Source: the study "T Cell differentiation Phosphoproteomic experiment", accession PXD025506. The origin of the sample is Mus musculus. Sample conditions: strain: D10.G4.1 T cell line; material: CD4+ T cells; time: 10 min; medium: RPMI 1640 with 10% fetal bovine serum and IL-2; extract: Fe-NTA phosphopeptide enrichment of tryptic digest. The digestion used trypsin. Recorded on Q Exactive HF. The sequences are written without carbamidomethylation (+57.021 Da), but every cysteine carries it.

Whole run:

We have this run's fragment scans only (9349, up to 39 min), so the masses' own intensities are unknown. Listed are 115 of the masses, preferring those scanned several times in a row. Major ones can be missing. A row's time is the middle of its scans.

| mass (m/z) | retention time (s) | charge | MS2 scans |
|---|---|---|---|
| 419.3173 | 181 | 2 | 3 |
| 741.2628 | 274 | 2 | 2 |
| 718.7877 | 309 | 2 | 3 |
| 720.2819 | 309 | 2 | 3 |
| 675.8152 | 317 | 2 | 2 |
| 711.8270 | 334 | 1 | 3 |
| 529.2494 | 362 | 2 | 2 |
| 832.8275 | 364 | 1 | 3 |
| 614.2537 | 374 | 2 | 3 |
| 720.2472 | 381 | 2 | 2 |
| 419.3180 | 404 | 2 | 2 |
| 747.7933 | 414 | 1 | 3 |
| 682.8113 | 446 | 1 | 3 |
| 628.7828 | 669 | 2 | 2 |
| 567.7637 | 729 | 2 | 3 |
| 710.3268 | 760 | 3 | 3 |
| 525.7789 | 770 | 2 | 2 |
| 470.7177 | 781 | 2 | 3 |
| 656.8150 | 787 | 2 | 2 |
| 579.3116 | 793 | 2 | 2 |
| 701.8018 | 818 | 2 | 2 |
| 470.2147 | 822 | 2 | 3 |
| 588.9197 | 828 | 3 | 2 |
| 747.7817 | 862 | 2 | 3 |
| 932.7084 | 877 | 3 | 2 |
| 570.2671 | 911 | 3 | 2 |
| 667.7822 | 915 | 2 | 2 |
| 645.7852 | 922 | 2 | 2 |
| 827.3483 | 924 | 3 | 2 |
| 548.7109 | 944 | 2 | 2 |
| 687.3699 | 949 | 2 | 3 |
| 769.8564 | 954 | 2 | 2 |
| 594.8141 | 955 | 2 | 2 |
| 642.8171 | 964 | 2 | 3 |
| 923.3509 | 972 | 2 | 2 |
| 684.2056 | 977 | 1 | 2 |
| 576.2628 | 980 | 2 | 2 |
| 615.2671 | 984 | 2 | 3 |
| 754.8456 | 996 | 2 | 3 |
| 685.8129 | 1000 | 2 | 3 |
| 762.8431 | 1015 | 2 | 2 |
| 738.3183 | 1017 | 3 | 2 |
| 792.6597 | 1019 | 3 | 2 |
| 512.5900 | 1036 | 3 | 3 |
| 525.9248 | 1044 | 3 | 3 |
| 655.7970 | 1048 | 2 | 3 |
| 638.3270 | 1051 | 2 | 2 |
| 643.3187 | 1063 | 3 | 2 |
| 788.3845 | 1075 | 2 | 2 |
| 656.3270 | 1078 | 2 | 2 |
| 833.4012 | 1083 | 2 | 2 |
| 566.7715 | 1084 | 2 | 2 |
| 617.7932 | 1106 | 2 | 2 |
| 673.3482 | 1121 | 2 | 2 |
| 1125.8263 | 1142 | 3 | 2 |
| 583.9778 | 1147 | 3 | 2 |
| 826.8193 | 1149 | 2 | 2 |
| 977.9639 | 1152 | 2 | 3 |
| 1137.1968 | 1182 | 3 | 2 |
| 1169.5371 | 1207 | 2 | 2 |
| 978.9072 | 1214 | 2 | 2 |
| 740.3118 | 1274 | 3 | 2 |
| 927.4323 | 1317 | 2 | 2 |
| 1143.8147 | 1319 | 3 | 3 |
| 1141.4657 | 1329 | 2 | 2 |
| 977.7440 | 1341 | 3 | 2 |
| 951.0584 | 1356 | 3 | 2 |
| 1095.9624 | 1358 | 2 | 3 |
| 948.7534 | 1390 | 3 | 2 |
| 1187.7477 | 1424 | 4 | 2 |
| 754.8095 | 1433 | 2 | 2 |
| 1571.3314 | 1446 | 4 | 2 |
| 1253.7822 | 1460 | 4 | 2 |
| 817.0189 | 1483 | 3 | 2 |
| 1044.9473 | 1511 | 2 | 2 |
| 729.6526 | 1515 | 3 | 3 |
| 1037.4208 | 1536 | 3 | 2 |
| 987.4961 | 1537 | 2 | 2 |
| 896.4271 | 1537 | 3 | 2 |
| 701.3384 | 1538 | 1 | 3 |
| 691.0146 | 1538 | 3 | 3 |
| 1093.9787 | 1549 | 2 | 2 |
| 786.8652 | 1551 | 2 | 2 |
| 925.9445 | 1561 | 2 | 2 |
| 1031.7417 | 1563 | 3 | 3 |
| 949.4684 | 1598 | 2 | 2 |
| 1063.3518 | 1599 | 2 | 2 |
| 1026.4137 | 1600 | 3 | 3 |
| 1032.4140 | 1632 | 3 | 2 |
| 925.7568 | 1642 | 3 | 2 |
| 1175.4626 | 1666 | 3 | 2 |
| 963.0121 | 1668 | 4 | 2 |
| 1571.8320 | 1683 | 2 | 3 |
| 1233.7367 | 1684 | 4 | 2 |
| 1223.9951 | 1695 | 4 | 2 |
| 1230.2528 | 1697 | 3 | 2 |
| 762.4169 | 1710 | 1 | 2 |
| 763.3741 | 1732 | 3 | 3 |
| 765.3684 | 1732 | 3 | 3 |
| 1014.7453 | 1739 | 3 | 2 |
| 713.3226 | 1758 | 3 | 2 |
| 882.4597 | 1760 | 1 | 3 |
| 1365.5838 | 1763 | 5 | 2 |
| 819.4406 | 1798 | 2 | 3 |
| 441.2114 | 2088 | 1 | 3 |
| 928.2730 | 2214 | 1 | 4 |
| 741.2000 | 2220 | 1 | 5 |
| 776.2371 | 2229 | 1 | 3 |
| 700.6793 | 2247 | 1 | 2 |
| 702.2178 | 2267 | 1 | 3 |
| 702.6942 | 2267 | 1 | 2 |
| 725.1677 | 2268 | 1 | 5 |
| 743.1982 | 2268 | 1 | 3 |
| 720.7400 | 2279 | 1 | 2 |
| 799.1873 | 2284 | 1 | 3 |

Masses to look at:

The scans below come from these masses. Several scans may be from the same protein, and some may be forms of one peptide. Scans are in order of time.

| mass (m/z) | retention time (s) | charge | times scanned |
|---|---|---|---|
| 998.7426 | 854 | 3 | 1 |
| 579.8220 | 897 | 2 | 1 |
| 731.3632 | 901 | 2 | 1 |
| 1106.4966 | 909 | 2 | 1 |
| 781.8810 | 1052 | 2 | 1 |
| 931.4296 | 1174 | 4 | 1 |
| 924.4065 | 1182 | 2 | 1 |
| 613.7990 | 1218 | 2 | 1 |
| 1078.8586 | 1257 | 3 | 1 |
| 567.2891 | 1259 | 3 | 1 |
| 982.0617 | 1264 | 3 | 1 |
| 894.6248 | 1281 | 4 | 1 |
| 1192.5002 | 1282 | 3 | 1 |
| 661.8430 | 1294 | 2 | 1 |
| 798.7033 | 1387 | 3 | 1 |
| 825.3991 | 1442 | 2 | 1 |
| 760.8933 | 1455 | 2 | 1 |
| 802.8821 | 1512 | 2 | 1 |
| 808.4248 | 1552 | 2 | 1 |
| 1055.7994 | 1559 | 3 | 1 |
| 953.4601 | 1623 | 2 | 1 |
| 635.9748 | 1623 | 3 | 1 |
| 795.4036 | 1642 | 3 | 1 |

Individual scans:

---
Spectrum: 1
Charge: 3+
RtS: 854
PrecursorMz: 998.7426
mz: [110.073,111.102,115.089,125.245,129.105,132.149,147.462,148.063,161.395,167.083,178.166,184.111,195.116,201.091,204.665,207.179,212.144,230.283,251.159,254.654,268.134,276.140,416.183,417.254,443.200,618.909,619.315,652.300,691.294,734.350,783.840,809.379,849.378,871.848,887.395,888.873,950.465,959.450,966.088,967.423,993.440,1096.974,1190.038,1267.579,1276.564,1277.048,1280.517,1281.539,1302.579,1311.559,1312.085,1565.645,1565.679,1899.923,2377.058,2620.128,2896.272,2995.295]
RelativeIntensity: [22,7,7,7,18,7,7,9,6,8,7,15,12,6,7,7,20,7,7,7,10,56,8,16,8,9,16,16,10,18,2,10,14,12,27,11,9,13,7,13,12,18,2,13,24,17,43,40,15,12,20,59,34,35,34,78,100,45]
Marked peaks: {"y14": 1565.645, "b2": 276.140, "y11": 1280.517, "y16(2+)": 887.395, "y24(2+)": 1276.564, "H immonium": 110.073, "y6": 734.350, "y3": 417.254, "y5": 619.315, "y7": 849.378, "y12(2+)": 691.294, "y7-H2O(2+)": 416.183, "precursor-H3PO4(3+)": 966.088}
Sequence: M(+15.99)KS(+79.97)SSSVTTSEAHPSTPCSSDDSDLER
Reliability: 20%
Close rivals: M(+15.99)KSSSS(+79.97)VTTSEAHPSTPCSSDDSDLER (10%); M(+15.99)KSS(+79.97)SSVTTSEAHPSTPCSSDDSDLER (10%); M(+15.99)KSSS(+79.97)SVTTSEAHPSTPCSSDDSDLER (10%)
Positional isomers that this scan does not fully resolve.
Protein: Vasodilator-stimulated phosphoprotein (Vasp, P70460), if the peptide is right

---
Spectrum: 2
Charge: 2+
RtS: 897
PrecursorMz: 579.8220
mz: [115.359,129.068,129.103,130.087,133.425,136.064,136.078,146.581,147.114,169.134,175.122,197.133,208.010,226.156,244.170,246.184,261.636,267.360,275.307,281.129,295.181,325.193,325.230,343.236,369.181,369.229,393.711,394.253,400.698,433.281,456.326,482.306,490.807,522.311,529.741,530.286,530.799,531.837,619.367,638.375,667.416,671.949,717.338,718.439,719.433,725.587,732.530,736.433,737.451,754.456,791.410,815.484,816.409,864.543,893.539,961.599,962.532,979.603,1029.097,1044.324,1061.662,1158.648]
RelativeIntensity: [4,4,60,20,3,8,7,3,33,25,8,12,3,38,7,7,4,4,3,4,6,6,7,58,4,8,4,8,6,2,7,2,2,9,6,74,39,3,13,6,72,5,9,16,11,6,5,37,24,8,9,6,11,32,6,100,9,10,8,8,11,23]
Marked peaks: {"y9-H3PO4": 961.599, "y9(2+)": 530.286, "y6": 667.416, "y1-H2O": 129.103, "y3": 343.236, "int PK": 226.156, "y7-H3PO4": 736.433, "y1": 147.114, "y8-H3PO4": 864.543, "a2": 169.134, "y1-NH3": 130.087, "b7-H3PO4": 718.439, "b2": 197.133, "b7": 816.409, "int PKS(+79.97)PNL": 717.338, "y8": 962.532, "b4-H3PO4": 394.253, "y2": 246.184, "b3": 325.230, "y4": 456.326, "b8-H3PO4": 815.484}
Sequence: VPKS(+79.97)PNLPVK
Reliability: 99%
Protein: Terminal uridylyltransferase 4 (Tut4, B2RX14)

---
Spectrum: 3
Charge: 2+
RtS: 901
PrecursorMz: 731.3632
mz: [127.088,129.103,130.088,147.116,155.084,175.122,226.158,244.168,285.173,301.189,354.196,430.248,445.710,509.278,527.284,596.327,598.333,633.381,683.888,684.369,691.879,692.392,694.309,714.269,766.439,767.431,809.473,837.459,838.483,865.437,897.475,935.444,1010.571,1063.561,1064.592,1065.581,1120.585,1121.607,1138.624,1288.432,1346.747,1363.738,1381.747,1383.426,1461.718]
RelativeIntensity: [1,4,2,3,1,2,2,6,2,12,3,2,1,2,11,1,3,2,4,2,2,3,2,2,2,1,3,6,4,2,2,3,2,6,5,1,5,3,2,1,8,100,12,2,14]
Marked peaks: {"precursor": 1461.718, "y3": 301.189, "y5": 527.284, "b10-H3PO4": 1063.561, "b8-H3PO4": 837.459, "y2": 244.168, "b11-H3PO4": 1120.585, "y1-H2O": 129.103, "b3-H3PO4": 354.196, "b8": 935.444, "y1": 147.116, "y6": 598.333, "y10": 1010.571, "y5-H2O": 509.278, "b7-H3PO4": 766.439, "b2": 285.173, "b5": 694.309, "y2-H2O": 226.158, "y1-NH3": 130.088, "y9": 897.475, "b5-H3PO4": 596.327}
Sequence: RQS(+79.97)LEVAAPEGPK
Reliability: 99%
Protein: Epithelial-stromal interaction protein 1 (Epsti1, Q8VDI1)

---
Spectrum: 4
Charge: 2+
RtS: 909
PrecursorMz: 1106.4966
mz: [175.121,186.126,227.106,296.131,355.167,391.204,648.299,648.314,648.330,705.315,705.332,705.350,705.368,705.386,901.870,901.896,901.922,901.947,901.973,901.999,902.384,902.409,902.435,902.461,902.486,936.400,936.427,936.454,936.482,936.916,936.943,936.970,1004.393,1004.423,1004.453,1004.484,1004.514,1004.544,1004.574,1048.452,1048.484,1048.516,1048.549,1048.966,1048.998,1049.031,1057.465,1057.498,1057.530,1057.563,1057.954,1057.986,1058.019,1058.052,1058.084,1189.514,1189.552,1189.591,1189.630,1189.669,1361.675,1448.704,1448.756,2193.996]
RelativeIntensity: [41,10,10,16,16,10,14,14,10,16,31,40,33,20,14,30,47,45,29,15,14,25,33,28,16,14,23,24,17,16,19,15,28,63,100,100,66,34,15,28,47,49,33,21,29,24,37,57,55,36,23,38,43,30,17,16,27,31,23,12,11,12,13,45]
Marked peaks: {"y10": 1004.453, "precursor-H3PO4(2+)": 1057.498, "y18(2+)": 901.922, "y1": 175.121, "y7": 705.350, "y12": 1189.591, "b14-H3PO4(2+)": 705.332, "y19-H3PO4(2+)": 936.427, "y15": 1448.704, "y14": 1361.675, "y6": 648.330}
Sequence: ELS(+79.97)PEQSTAGKPSDGSSALDR
Reliability: 90%
Protein: Guanine nucleotide-binding protein-like 3 (Gnl3, Q8CI11)

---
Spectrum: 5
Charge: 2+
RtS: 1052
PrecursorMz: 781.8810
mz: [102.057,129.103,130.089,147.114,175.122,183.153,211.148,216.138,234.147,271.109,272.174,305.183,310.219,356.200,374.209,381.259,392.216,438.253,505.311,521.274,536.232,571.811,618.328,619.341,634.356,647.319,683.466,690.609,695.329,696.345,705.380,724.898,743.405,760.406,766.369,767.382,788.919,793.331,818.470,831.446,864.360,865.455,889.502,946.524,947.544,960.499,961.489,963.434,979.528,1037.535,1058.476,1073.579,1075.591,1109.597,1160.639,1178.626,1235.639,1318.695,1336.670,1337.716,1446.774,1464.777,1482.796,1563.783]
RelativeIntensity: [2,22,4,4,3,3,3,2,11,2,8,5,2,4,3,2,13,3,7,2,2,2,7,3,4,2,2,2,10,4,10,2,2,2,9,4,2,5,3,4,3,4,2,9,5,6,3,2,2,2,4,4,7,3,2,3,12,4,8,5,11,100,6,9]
Marked peaks: {"y1-H2O": 129.103, "y4": 392.216, "y13-H3PO4": 1235.639, "y2": 234.147, "y7": 705.380, "y10": 946.524, "y14-H3PO4": 1336.670, "y13-H3PO4(2+)": 618.328, "y5": 505.311, "b10-H3PO4": 960.499, "y3": 305.183, "y6": 634.356, "y1": 147.114, "b11-H3PO4": 1073.579, "b4-H3PO4": 356.200, "b10": 1058.476, "b14-H3PO4": 1318.695, "b9-H3PO4": 831.446, "y1-NH3": 130.089, "y11": 1109.597, "y8": 818.470, "y12-H3PO4": 1178.626, "y4-H2O": 374.209, "y2-H2O": 216.138, "b8-H3PO4": 760.406, "y9": 889.502, "E immonium": 102.057, "b7-H3PO4": 647.319}
Sequence: KTGS(+79.97)YGALAEISASK
Reliability: 95%
Protein: Protein phosphatase 1 regulatory subunit 12A (Ppp1r12a, Q9DBR7)

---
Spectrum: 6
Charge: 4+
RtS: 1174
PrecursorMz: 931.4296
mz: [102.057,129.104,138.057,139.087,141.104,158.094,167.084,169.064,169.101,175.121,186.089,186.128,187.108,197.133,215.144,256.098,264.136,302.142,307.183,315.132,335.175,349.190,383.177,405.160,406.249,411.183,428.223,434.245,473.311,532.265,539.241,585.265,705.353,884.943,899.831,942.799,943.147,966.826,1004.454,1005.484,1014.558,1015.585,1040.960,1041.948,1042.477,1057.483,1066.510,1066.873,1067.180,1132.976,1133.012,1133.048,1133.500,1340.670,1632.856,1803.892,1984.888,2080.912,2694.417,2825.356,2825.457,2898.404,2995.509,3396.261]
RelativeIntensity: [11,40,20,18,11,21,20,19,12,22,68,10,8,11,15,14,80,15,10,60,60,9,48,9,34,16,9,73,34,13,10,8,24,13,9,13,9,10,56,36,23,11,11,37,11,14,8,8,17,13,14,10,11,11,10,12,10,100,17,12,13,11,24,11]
Marked peaks: {"b2": 186.089, "b3": 315.132, "y10": 1004.454, "y29-H2O": 2995.509, "y7": 705.353, "y1": 175.121, "a2": 158.094, "b2-NH3": 169.064, "b4-NH3": 411.183, "y21-H2O(2+)": 1057.483, "y27-H2O": 2825.356, "E immonium": 102.057, "y21(2+)": 1066.510}
Sequence: NAEIS(+79.97)DVAPVEETRELSPEQSTAGKPSDGSSALDR
Reliability: 30%
Close rivals: NAEISDVAPVEETRELS(+79.97)PEQSTAGKPSDGSSALDR (15%); NAEISDVAPVEETRELSPEQS(+79.97)TAGKPSDGSSALDR (5%)
Positional isomers that this scan does not fully resolve.
Protein: Guanine nucleotide-binding protein-like 3 (Gnl3, Q8CI11), if the peptide is right

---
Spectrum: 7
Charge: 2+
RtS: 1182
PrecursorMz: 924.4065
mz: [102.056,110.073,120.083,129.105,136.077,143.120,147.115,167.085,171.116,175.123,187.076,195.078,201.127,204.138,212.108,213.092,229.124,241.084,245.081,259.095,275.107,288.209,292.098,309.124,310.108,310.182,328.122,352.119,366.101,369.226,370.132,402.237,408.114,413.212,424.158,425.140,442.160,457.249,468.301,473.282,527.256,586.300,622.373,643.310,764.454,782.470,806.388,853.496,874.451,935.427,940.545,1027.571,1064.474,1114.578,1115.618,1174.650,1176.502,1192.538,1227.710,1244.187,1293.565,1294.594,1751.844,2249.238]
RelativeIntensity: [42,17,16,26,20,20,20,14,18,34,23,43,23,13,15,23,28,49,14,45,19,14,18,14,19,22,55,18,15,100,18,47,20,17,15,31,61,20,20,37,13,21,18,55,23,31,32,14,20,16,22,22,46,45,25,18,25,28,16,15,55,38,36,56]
Marked peaks: {"b4": 442.160, "y5": 643.310, "y10": 1293.565, "y8": 1064.474, "b2-NH3": 195.078, "E immonium": 102.056, "y6": 806.388, "b4-NH3": 425.140, "y9": 1192.538, "y1-H2O": 129.105, "y2": 310.182, "y4": 586.300, "Y immonium": 136.077, "y1": 147.115, "y3": 457.249, "b3-NH3": 310.108, "F immonium": 120.083, "y7": 935.427, "b2": 212.108, "b4-H2O": 424.158, "b3-H2O": 309.124}
Sequence: NPDDITQEEYGEFYK
Reliability: 99%
Protein: Heat shock protein HSP 90-beta (Hsp90ab1, P11499)

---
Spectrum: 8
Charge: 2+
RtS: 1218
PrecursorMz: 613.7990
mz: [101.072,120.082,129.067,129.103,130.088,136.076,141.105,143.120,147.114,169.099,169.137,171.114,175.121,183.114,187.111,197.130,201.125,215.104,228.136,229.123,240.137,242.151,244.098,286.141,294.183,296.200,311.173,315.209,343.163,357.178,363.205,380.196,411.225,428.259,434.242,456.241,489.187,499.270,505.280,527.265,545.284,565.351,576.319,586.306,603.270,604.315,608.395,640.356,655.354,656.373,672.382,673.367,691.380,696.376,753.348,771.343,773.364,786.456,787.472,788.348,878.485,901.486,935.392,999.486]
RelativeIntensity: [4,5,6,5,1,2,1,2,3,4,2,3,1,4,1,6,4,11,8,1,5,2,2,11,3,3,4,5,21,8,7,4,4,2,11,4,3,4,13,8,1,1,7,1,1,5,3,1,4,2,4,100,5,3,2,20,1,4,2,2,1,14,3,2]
Marked peaks: {"y7-H3PO4": 673.367, "b4": 343.163, "y7": 771.343, "y9-H3PO4": 901.486, "y5-H3PO4": 505.280, "int AVD": 286.141, "int VD": 215.104, "y4-H3PO4": 434.242, "b3": 228.136, "y6-H3PO4": 576.319, "y3-H3PO4": 363.205, "b2": 129.067, "y1-H2O": 129.103, "int PAA": 240.137, "F immonium": 120.082, "a2": 101.072, "y8-H3PO4": 786.456, "int PAAA": 311.173, "int PA": 169.099, "y2": 294.183, "y1": 147.114, "int AV": 171.114, "int AV-CO": 143.120, "int PA-CO": 141.105, "y1-NH3": 130.088}
Sequence: GAVDIPAAAS(+79.97)FK
Reliability: 99%
Protein: Bifunctional purine biosynthesis protein ATIC (Atic, Q9CWJ9)

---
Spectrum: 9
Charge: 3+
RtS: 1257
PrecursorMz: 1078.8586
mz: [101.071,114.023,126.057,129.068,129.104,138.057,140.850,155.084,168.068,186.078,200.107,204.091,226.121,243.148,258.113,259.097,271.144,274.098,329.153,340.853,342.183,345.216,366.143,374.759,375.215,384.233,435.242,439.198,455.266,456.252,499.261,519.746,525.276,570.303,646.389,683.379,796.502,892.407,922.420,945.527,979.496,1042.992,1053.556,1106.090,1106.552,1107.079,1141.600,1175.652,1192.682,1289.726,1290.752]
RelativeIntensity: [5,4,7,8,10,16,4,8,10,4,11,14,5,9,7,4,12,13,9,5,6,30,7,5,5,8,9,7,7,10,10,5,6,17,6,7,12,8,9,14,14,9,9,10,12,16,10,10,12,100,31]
Marked peaks: {"y13": 1289.726, "y3": 345.216, "b7": 570.303, "y7": 796.502, "b4": 271.144, "y12": 1192.682, "b3": 200.107, "y22(2+)": 1106.090, "y1-H2O": 129.104, "y12-NH3": 1175.652, "y4-NH3": 456.252, "a4": 243.148, "b2": 129.068, "y4-H2O": 455.266, "int AAD": 258.113, "b6-H2O": 439.198, "b8": 683.379, "b5": 342.183, "a2": 101.071}
Sequence: GAAAADLLSSS(+79.97)PESQHGGTQPPGGGQPLLQPTK
Reliability: 50%
Close rivals: GAAAADLLSS(+79.97)SPESQHGGTQPPGGGQPLLQPTK (15%); GAAAADLLS(+79.97)SSPESQHGGTQPPGGGQPLLQPTK (15%); GAAAADLLSSSPES(+79.97)QHGGTQPPGGGQPLLQPTK (5%)
Positional isomers that this scan does not fully resolve.
Protein: Tyrosine-protein phosphatase non-receptor type 23 (Ptpn23, Q6PB44)

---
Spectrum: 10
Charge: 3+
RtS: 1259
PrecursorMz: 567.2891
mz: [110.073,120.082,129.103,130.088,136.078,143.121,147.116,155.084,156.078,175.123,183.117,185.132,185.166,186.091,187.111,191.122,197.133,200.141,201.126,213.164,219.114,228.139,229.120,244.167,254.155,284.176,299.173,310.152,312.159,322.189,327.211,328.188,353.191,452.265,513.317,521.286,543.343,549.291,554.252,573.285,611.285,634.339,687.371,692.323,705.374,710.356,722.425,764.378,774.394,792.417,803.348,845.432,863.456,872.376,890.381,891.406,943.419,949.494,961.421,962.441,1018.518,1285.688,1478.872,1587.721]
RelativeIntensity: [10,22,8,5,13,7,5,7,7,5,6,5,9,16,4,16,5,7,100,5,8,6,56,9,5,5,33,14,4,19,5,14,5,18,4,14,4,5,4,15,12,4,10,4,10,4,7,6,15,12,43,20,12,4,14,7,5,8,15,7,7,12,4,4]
Marked peaks: {"a2": 201.126, "b2": 229.120, "y7": 803.348, "int LAN": 299.173, "y4": 452.265, "y9": 961.421, "y8": 890.381, "b3": 328.188, "y5-H3PO4": 521.286, "y8-H3PO4": 792.417, "y9-H3PO4": 863.456, "H immonium": 110.073, "y7-H3PO4": 705.374, "y1-H2O": 129.103, "b7-NH3": 722.425, "y9-H2O": 943.419, "y7-H3PO4(2+)": 353.191, "y2": 284.176, "y1": 147.116, "y1-NH3": 130.088, "y8-H2O": 872.376}
Sequence: DLVLANLASPSS(+79.97)PAHK
Reliability: 95%
Protein: Telomeric repeat-binding factor 2 (Terf2, O35144)

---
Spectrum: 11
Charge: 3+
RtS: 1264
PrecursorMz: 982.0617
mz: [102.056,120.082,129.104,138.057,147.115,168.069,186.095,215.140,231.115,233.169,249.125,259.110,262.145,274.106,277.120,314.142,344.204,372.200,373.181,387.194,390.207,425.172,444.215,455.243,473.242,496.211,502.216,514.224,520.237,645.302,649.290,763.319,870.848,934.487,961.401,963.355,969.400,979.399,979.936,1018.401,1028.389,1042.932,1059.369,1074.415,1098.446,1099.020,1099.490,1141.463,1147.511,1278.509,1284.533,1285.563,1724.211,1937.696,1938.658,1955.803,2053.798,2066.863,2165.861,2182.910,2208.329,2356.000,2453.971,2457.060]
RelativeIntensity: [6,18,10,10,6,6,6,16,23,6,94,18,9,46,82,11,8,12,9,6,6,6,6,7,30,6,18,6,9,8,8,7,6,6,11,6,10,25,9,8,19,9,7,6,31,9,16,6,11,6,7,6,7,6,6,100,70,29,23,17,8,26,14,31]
Marked peaks: {"y17-H3PO4": 1955.803, "a2": 249.125, "b2": 277.120, "y17": 2053.798, "int TGD": 274.106, "y22-H3PO4": 2457.060, "y9-H3PO4": 1098.446, "b4-H2O": 473.242, "y21-H3PO4": 2356.000, "F immonium": 120.082, "b2-H2O": 259.110, "y4-H2O": 502.216, "b20-H3PO4(2+)": 1099.490, "int IT": 215.140, "y21": 2453.971, "b3-H2O": 372.200, "y8-H3PO4": 961.401, "int PTD": 314.142, "y1-H2O": 129.104, "y4": 520.237, "y2": 262.145, "y3-H2O": 373.181, "y18-H3PO4(2+)": 1042.932, "b6-H2O": 645.302, "y17-H2O(2+)": 1018.401, "y10-H3PO4": 1284.533, "y8": 1059.369, "y6": 763.319, "int ITGD": 387.194, "b3": 390.207, "y23-H3PO4(2+)": 1285.563, "y19(2+)": 1141.463, "y1": 147.115, "a1": 102.056, "int PTDAE": 514.224, "y14(2+)": 870.848}
Sequence: EFITGDVEPTDAESAWHS(+79.97)ENEEEDK
Reliability: 90%
Close rivals: EFITGDVEPTDAES(+79.97)AWHSENEEEDK (5%)
Positional isomers that this scan does not fully resolve.
Protein: Nucleosome assembly protein 1-like 4 (Nap1l4, Q78ZA7)

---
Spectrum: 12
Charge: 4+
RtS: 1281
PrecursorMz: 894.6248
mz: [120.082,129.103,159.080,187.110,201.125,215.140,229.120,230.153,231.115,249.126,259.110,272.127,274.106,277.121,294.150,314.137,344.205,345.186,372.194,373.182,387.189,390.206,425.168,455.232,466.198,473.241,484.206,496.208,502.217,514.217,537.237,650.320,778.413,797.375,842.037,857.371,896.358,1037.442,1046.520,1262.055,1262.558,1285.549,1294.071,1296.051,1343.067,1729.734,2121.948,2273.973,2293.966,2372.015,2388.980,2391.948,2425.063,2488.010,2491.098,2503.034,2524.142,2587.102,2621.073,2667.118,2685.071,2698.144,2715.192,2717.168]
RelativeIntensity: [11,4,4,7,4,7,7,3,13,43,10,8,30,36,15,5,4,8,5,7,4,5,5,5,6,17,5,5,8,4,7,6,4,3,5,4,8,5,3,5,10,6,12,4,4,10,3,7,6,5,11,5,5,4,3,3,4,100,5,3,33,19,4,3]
Against scan 11, the neutral mass is about 631.31 Da heavier. The peaks in common include scan 11's b2 and b3. Moved by the same mass: scan 11's y1 to 778.413 (y7 here), y17 to 2685.071 (y23 here).
Marked peaks: {"y23-H3PO4": 2587.102, "a2": 249.126, "b2": 277.121, "y23": 2685.071, "int TGD": 274.106, "b4-H2O": 473.241, "y2": 294.150, "y23-H3PO4(2+)": 1294.071, "y21-H3PO4": 2388.980, "F immonium": 120.082, "y15-H3PO4": 1729.734, "b2-H2O": 259.110, "y11-H2O": 1262.558, "int EEDK": 502.217, "int GDV": 272.127, "y20-H3PO4": 2273.973, "y5": 537.237, "int VE": 229.120, "int IT": 215.140, "y4": 466.198, "y6": 650.320, "y23-CH4SO": 2621.073, "b27(3+)": 1037.442, "b3-H2O": 372.194, "int PTD": 314.137, "b3": 390.206, "int PTDAE": 514.217, "y1-H2O": 129.103, "int ITGD": 387.189, "int VE-CO": 201.125, "y23(2+)": 1343.067, "y7": 778.413, "y2-CH4SO": 230.153, "y23-H2O": 2667.118}
Sequence: EFITGDVEPTDAESAWHS(+79.97)ENEEEDKLAGDM(+15.99)K
Reliability: 60%
Close rivals: EFITGDVEPTDAES(+79.97)AWHSENEEEDKLAGDM(+15.99)K (25%)
Positional isomers that this scan does not fully resolve.
Protein: Nucleosome assembly protein 1-like 4 (Nap1l4, Q78ZA7)

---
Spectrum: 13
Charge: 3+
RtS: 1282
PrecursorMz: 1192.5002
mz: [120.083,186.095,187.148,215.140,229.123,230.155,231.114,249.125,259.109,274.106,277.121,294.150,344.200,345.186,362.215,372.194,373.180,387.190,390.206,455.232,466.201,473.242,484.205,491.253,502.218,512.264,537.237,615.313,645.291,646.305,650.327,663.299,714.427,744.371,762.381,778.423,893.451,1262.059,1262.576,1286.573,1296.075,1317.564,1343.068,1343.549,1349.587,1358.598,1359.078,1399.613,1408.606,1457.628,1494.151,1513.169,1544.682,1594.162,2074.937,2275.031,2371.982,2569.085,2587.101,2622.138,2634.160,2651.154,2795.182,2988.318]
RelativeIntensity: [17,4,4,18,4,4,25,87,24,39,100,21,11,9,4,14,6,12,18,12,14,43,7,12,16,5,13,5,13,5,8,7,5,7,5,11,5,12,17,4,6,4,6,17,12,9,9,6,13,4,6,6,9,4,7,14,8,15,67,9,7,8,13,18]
Compared with scan 11, the neutral mass is about 631.32 Da heavier. Recurring here: scan 11's b2 and b3. Shifted by that mass: scan 11's y1 to 778.423 (y7 here), y2 to 893.451 (y8 here).
Marked peaks: {"b2": 277.121, "a2": 249.125, "y23-H3PO4": 2587.101, "b4-H2O": 473.242, "int TGD": 274.106, "b2-H2O": 259.109, "y2": 294.150, "b3": 390.206, "int IT": 215.140, "F immonium": 120.083, "y11-H2O": 1262.576, "int EEDK": 502.218, "b3-H2O": 372.194, "y4": 466.201, "y5": 537.237, "b6-H2O": 645.291, "int ITGD": 387.190, "b4": 491.253, "y7": 778.423, "b15-H2O": 1544.682, "y24-H3PO4(2+)": 1358.598, "y6": 650.327, "y20": 2371.982, "b6": 663.299, "b7-H2O": 744.371, "y27-H3PO4(2+)": 1494.151, "y23(2+)": 1343.068, "b7": 762.381, "y8": 893.451, "a3": 362.215, "int IT-CO": 187.148}
Sequence: EFITGDVEPTDAESAWHS(+79.97)ENEEEDKLAGDM(+15.99)K
Reliability: 55%
Close rivals: EFITGDVEPTDAES(+79.97)AWHSENEEEDKLAGDM(+15.99)K (25%); EFITGDVEPT(+79.97)DAESAWHSENEEEDKLAGDM(+15.99)K (5%)
Positional isomers that this scan does not fully resolve.
Protein: Nucleosome assembly protein 1-like 4 (Nap1l4, Q78ZA7)

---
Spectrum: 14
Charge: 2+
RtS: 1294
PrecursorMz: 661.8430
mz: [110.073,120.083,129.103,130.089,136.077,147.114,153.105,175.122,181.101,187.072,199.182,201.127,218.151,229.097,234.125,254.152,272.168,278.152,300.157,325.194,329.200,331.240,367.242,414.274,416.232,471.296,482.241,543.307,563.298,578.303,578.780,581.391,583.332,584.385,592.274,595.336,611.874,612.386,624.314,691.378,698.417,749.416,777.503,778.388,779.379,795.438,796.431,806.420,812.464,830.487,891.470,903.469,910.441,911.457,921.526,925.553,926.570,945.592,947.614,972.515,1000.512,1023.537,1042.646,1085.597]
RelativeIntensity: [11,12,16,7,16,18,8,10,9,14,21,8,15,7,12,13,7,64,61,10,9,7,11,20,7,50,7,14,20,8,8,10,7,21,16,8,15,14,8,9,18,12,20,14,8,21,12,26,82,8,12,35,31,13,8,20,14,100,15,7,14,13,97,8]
Marked peaks: {"y8-H3PO4": 812.464, "b3": 300.157, "y5-H3PO4": 471.296, "y8": 910.441, "y6-H3PO4": 584.385, "y9-H3PO4": 925.553, "y4-H3PO4": 414.274, "y1": 147.114, "y7-H3PO4": 698.417, "y1-H2O": 129.103, "y2": 218.151, "b2": 187.072, "y7-H2O": 778.388, "y9": 1023.537, "y2-NH3": 201.127, "y7-NH3": 779.379, "y1-NH3": 130.089, "y3": 331.240}
Sequence: ADLINNLGT(+79.97)IAK
Reliability: 99%
Protein: Heat shock protein HSP 90-beta (Hsp90ab1, P11499) (or a close relative)

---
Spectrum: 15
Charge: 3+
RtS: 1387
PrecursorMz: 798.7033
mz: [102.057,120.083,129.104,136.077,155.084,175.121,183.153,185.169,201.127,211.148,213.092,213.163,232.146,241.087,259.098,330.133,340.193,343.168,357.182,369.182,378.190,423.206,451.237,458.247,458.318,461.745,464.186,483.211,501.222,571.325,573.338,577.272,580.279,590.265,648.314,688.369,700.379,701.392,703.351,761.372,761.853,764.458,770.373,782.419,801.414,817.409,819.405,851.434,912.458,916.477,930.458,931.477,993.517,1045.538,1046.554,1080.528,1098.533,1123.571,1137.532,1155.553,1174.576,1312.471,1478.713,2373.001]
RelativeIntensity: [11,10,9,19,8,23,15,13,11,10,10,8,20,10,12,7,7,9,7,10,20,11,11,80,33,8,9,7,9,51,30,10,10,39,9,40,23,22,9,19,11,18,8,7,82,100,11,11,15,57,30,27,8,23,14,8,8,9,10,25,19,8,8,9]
Marked peaks: {"y7": 817.409, "y8": 916.477, "y6": 688.369, "y4": 458.318, "y5": 573.338, "y9": 1045.538, "y1": 175.121, "y10": 1174.576, "a2": 185.169, "E immonium": 102.057, "b9-H3PO4": 851.434, "int EPAA": 369.182, "b2": 213.163, "b11-H3PO4": 993.517, "b8": 782.419, "int AEE": 330.133}
Sequence: VLSNEPAAS(+79.97)AAEEEVEDDALVR
Reliability: 80%
Close rivals: VLS(+79.97)NEPAASAAEEEVEDDALVR (10%)
Positional isomers that this scan does not fully resolve.
Protein: Tubulin-specific chaperone D (Tbcd, Q8BYA0)

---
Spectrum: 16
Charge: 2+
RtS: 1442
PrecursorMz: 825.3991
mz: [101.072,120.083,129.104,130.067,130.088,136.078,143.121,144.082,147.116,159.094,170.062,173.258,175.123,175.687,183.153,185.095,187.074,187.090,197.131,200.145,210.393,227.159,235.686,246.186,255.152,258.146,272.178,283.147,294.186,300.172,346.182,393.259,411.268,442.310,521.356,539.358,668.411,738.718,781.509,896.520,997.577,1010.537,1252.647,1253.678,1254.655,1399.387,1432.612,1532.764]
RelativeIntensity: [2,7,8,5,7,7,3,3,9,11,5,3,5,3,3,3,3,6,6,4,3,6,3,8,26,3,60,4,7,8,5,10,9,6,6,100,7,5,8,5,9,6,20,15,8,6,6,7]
Marked peaks: {"y5": 539.358, "a2": 272.178, "y12-H3PO4": 1252.647, "W immonium": 159.094, "y1": 147.116, "y9": 997.577, "b2": 300.172, "y1-H2O": 129.104, "y2": 246.186, "y6": 668.411, "y1-NH3": 130.088, "int PPV": 294.186, "y4": 442.310, "int PV": 197.131, "y8": 896.520}
Sequence: WIGS(+79.97)ETDLEPPVVK
Reliability: 90%
Protein: Protein phosphatase 1 regulatory subunit 12A (Ppp1r12a, Q9DBR7)

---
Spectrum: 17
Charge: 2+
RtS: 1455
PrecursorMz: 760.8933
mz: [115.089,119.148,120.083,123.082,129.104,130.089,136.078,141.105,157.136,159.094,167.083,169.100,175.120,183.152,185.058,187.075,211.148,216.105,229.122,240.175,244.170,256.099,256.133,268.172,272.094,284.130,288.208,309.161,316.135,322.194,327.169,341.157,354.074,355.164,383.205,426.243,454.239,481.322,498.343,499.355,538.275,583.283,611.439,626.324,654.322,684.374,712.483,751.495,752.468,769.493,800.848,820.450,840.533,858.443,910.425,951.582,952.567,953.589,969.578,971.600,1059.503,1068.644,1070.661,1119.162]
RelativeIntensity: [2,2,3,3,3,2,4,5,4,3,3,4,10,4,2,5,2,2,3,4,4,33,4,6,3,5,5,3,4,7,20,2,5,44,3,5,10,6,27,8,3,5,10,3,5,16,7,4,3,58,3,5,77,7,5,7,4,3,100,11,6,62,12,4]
Marked peaks: {"y9": 969.578, "y8": 840.533, "y10": 1068.644, "y7": 769.493, "b4-H3PO4": 355.164, "b3-H3PO4": 256.099, "y4": 498.343, "y1": 175.120, "y5": 611.439, "b5-H3PO4": 454.239, "y6": 712.483, "y9-H2O": 951.582, "y4-NH3": 481.322, "b2": 187.075, "b3": 354.074, "b6-H3PO4": 583.283, "y2": 288.208, "b7-H3PO4": 654.322, "int LP-CO": 183.152, "y9-NH3": 952.567, "y7-H2O": 751.495, "int VE": 229.122, "y7-NH3": 752.468, "int LP": 211.148}
Sequence: ADS(+79.97)VVEAGTLPILR
Reliability: 99%
Protein: E3 ubiquitin-protein ligase RNF6 (Rnf6, Q9DBU5)

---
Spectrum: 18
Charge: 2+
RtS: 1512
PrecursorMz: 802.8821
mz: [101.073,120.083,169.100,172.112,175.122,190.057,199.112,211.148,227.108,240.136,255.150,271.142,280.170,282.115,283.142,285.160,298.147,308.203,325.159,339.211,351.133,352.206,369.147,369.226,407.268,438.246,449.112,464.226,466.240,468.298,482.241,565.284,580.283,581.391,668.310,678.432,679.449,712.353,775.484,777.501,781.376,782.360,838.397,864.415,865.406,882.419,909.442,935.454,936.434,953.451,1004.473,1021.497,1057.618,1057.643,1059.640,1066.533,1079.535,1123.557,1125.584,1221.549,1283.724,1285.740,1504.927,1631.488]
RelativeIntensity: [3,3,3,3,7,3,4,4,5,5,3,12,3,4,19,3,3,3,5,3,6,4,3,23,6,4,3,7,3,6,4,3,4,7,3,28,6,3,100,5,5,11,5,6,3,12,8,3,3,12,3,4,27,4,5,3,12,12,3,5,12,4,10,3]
Marked peaks: {"y10-H3PO4": 1123.557, "y8-H3PO4": 953.451, "b3": 271.142, "y7-H3PO4": 882.419, "y6-H3PO4": 781.376, "y10": 1221.549, "F immonium": 120.083, "y9-H3PO4": 1066.533, "y5": 712.353, "y4": 565.284}
Sequence: VGNLGLATS(+79.97)FFNER
Reliability: 80%
Close rivals: VGNLGLAT(+79.97)SFFNER (10%)
Positional isomers that this scan does not fully resolve.
Protein: Putative ATP-dependent RNA helicase Pl10 (D1Pas1, P16381) (or a close relative)

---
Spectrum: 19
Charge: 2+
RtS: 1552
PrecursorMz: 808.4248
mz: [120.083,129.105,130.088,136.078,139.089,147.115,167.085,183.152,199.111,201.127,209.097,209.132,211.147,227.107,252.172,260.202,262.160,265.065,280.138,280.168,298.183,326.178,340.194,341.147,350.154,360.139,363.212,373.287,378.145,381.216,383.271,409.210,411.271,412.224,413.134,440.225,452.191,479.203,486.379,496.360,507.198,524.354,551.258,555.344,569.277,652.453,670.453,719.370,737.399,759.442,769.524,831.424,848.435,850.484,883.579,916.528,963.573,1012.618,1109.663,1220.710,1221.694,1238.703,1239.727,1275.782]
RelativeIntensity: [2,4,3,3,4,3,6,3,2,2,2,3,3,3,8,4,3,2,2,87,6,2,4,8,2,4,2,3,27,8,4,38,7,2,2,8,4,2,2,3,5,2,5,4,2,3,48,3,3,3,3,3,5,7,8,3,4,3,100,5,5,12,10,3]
Marked peaks: {"y10": 1109.663, "b3-H3PO4": 280.168, "y6": 670.453, "b4-H3PO4": 409.210, "b3": 378.145, "y11": 1238.703, "y8": 883.579, "int PEN": 341.147, "b2-H3PO4": 167.085, "b4": 507.198, "y11-H2O": 1220.710, "y11-NH3": 1221.694, "b8-H3PO4": 848.435, "y2": 260.202, "y10(2+)": 555.344, "b3-H2O": 360.139, "y1-H2O": 129.105, "y9": 1012.618, "y1": 147.115, "int PL": 211.147, "y1-NH3": 130.088, "y3": 373.287, "y7": 769.524, "y6-H2O": 652.453, "precursor-H3PO4(2+)": 759.442, "int PL-CO": 183.152, "int SL": 201.127, "b2": 265.065, "a3": 350.154}
Sequence: S(+79.97)PLEPENVPSLLLK
Reliability: 99%
Protein: Terminal uridylyltransferase 4 (Tut4, B2RX14)

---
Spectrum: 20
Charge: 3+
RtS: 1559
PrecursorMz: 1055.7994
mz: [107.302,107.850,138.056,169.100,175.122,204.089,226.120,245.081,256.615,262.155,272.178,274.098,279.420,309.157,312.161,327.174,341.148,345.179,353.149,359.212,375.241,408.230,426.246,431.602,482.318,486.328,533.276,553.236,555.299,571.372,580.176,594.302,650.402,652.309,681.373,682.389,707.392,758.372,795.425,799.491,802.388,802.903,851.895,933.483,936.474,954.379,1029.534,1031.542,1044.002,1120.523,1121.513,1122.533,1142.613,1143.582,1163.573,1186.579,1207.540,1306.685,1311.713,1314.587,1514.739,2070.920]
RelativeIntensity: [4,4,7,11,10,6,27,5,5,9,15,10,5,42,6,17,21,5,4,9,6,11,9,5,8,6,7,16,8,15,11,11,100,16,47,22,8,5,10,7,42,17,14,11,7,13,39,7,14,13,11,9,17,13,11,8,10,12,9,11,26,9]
Marked peaks: none made
Sequence: unassigned

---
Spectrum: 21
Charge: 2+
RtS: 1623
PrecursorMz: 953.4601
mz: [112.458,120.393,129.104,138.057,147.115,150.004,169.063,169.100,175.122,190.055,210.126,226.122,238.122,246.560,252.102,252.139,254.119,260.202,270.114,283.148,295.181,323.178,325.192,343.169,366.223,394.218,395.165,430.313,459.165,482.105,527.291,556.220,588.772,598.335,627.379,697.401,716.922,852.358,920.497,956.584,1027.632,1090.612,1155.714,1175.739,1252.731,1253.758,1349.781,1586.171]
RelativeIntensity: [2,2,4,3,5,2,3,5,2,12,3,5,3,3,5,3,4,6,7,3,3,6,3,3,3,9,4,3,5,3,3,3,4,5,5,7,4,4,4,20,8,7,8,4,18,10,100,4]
Marked peaks: {"y15": 1349.781, "y10": 956.584, "y14": 1252.731, "b1": 190.055, "y11": 1027.632, "y2": 260.202, "y1": 147.115, "int PGA": 226.122, "int AP": 169.100, "b4-H3PO4": 459.165, "y1-H2O": 129.104, "b9-H3PO4": 852.358, "y16-H3PO4(2+)": 716.922, "y4": 430.313, "b5-H3PO4": 556.220}
Sequence: (+42.01)-M(+15.99)EGT(+79.97)PPGAAPSSALAAVLK
Reliability: 90%
Protein: Deoxyhypusine synthase (Dhps, Q3TXU5)

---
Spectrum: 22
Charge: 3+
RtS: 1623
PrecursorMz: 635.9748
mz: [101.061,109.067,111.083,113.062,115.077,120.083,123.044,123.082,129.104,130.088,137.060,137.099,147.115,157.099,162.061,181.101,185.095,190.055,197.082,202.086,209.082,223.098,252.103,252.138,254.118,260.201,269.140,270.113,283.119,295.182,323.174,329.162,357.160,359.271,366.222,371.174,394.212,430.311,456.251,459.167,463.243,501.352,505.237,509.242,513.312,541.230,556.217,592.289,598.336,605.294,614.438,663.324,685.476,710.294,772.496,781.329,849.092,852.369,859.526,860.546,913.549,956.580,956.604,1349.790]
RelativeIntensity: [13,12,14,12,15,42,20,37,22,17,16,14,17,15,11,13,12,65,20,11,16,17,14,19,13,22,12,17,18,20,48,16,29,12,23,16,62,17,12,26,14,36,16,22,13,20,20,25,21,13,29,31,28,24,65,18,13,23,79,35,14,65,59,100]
The same neutral mass as scan 21, in a different charge state and at about the same time. Recurring here: scan 21's b1, y1, y2, y4, y10 and y15.
Marked peaks: {"y15": 1349.790, "y9": 859.526, "b1": 190.055, "y10": 956.580, "y8": 772.496, "int PPGAA": 394.212, "int PPGA": 323.174, "y5": 501.352, "y6": 614.438, "y7": 685.476, "b7-H3PO4": 710.294, "b9-H3PO4": 852.369, "y2": 260.201, "y1-H2O": 129.104, "b5-H3PO4": 556.217, "int PPG": 252.138, "b8-H3PO4": 781.329, "y1": 147.115, "y4": 430.311, "y1-NH3": 130.088, "y3": 359.271, "int PSSAL": 456.251, "a1": 162.061}
Sequence: (+42.01)-M(+15.99)EGT(+79.97)PPGAAPSSALAAVLK
Reliability: 99%
Protein: Deoxyhypusine synthase (Dhps, Q3TXU5)

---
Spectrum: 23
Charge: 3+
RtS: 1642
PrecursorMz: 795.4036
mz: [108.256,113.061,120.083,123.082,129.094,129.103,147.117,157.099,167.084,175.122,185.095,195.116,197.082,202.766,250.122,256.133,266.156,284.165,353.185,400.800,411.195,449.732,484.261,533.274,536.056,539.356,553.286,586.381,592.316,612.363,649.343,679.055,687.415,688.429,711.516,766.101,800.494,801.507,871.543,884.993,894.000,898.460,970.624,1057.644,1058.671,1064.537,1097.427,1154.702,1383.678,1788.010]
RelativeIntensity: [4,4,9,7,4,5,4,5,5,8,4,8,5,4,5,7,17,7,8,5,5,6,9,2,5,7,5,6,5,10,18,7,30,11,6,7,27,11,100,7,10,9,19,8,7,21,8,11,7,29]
Marked peaks: {"y8": 871.543, "y6": 687.415, "y7": 800.494, "y9": 970.624, "y11": 1154.702, "y12-H3PO4(2+)": 612.363, "int SPPA": 353.185, "y1": 175.122, "y10": 1057.644, "int PP": 195.116, "int PGT": 256.133, "int PSV": 284.165, "y5": 586.381, "int SP-CO": 157.099, "b4": 411.195, "int SP-H2O": 167.084, "int SP": 185.095}
Sequence: (+42.01)-SSPPAPGTAGPTS(+79.97)PSVALTNLALR
Reliability: 85%
Protein: Serine and arginine-rich splicing factor 11 (Srsf11, E9Q6E5)

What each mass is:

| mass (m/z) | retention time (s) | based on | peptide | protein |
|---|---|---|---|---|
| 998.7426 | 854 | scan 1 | M(+15.99)KS(+79.97)SSSVTTSEAHPSTPCSSDDSDLER (only a guess) | Vasp, if the peptide is right |
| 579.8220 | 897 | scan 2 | VPKS(+79.97)PNLPVK | Tut4 |
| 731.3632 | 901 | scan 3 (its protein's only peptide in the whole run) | RQS(+79.97)LEVAAPEGPK | Epsti1 (rests on one peptide) |
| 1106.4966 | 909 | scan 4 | ELS(+79.97)PEQSTAGKPSDGSSALDR | Gnl3 |
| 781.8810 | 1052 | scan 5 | KTGS(+79.97)YGALAEISASK | Ppp1r12a |
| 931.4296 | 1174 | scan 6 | NAEIS(+79.97)DVAPVEETRELSPEQSTAGKPSDGSSALDR (only a guess) | Gnl3, if the peptide is right |
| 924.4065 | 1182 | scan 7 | NPDDITQEEYGEFYK | Hsp90ab1 |
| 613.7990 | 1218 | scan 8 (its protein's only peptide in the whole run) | GAVDIPAAAS(+79.97)FK | Atic (rests on one peptide) |
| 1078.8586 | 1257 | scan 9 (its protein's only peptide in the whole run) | GAAAADLLSSS(+79.97)PESQHGGTQPPGGGQPLLQPTK (site uncertain) | Ptpn23 (rests on one peptide) |
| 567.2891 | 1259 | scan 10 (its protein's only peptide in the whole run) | DLVLANLASPSS(+79.97)PAHK | Terf2 (rests on one peptide) |
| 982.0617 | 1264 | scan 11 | EFITGDVEPTDAESAWHS(+79.97)ENEEEDK (site uncertain) | Nap1l4 |
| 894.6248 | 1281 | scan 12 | EFITGDVEPTDAESAWHS(+79.97)ENEEEDKLAGDM(+15.99)K (site uncertain) | Nap1l4 |
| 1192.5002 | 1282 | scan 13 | EFITGDVEPTDAESAWHS(+79.97)ENEEEDKLAGDM(+15.99)K (site uncertain) | Nap1l4 |
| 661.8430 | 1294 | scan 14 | ADLINNLGT(+79.97)IAK | Hsp90ab1 (or a close relative) |
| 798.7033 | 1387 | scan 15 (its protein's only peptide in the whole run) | VLSNEPAAS(+79.97)AAEEEVEDDALVR (site uncertain) | Tbcd (rests on one peptide) |
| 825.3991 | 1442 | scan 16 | WIGS(+79.97)ETDLEPPVVK | Ppp1r12a |
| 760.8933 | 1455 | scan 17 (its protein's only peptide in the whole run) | ADS(+79.97)VVEAGTLPILR | Rnf6 (rests on one peptide) |
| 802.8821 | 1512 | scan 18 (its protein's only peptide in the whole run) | VGNLGLATS(+79.97)FFNER (site uncertain) | D1Pas1 (or a close relative) (rests on one peptide) |
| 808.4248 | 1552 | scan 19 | S(+79.97)PLEPENVPSLLLK | Tut4 |
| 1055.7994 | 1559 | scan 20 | not assigned | - |
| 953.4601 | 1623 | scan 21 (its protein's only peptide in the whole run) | (+42.01)-M(+15.99)EGT(+79.97)PPGAAPSSALAAVLK | Dhps (rests on one peptide) |
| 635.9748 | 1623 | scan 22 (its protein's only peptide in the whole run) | (+42.01)-M(+15.99)EGT(+79.97)PPGAAPSSALAAVLK | Dhps (rests on one peptide) |
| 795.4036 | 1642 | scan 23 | (+42.01)-SSPPAPGTAGPTS(+79.97)PSVALTNLALR | Srsf11 |

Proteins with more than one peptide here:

- Scans 2 and 19: 2 peptides of Terminal uridylyltransferase 4 (Tut4, B2RX14). These scans cover residues 128-137 and 176-189 of its 1644 residues.
- Scans 5 and 16: 2 peptides of Protein phosphatase 1 regulatory subunit 12A (Ppp1r12a, Q9DBR7). These scans cover residues 17-30 and 442-456 of its 1029 residues.
- Scans 7 and 14: 2 peptides of Heat shock protein HSP 90-beta (Hsp90ab1, P11499). These scans cover residues 96-107 and 292-306 of its 724 residues. 1 of the peptides could also come from a close relative.
- Scans 11, 12 and 13: 2 peptides of Nucleosome assembly protein 1-like 4 (Nap1l4, Q78ZA7). These scans cover residues 108-138 of its 375 residues.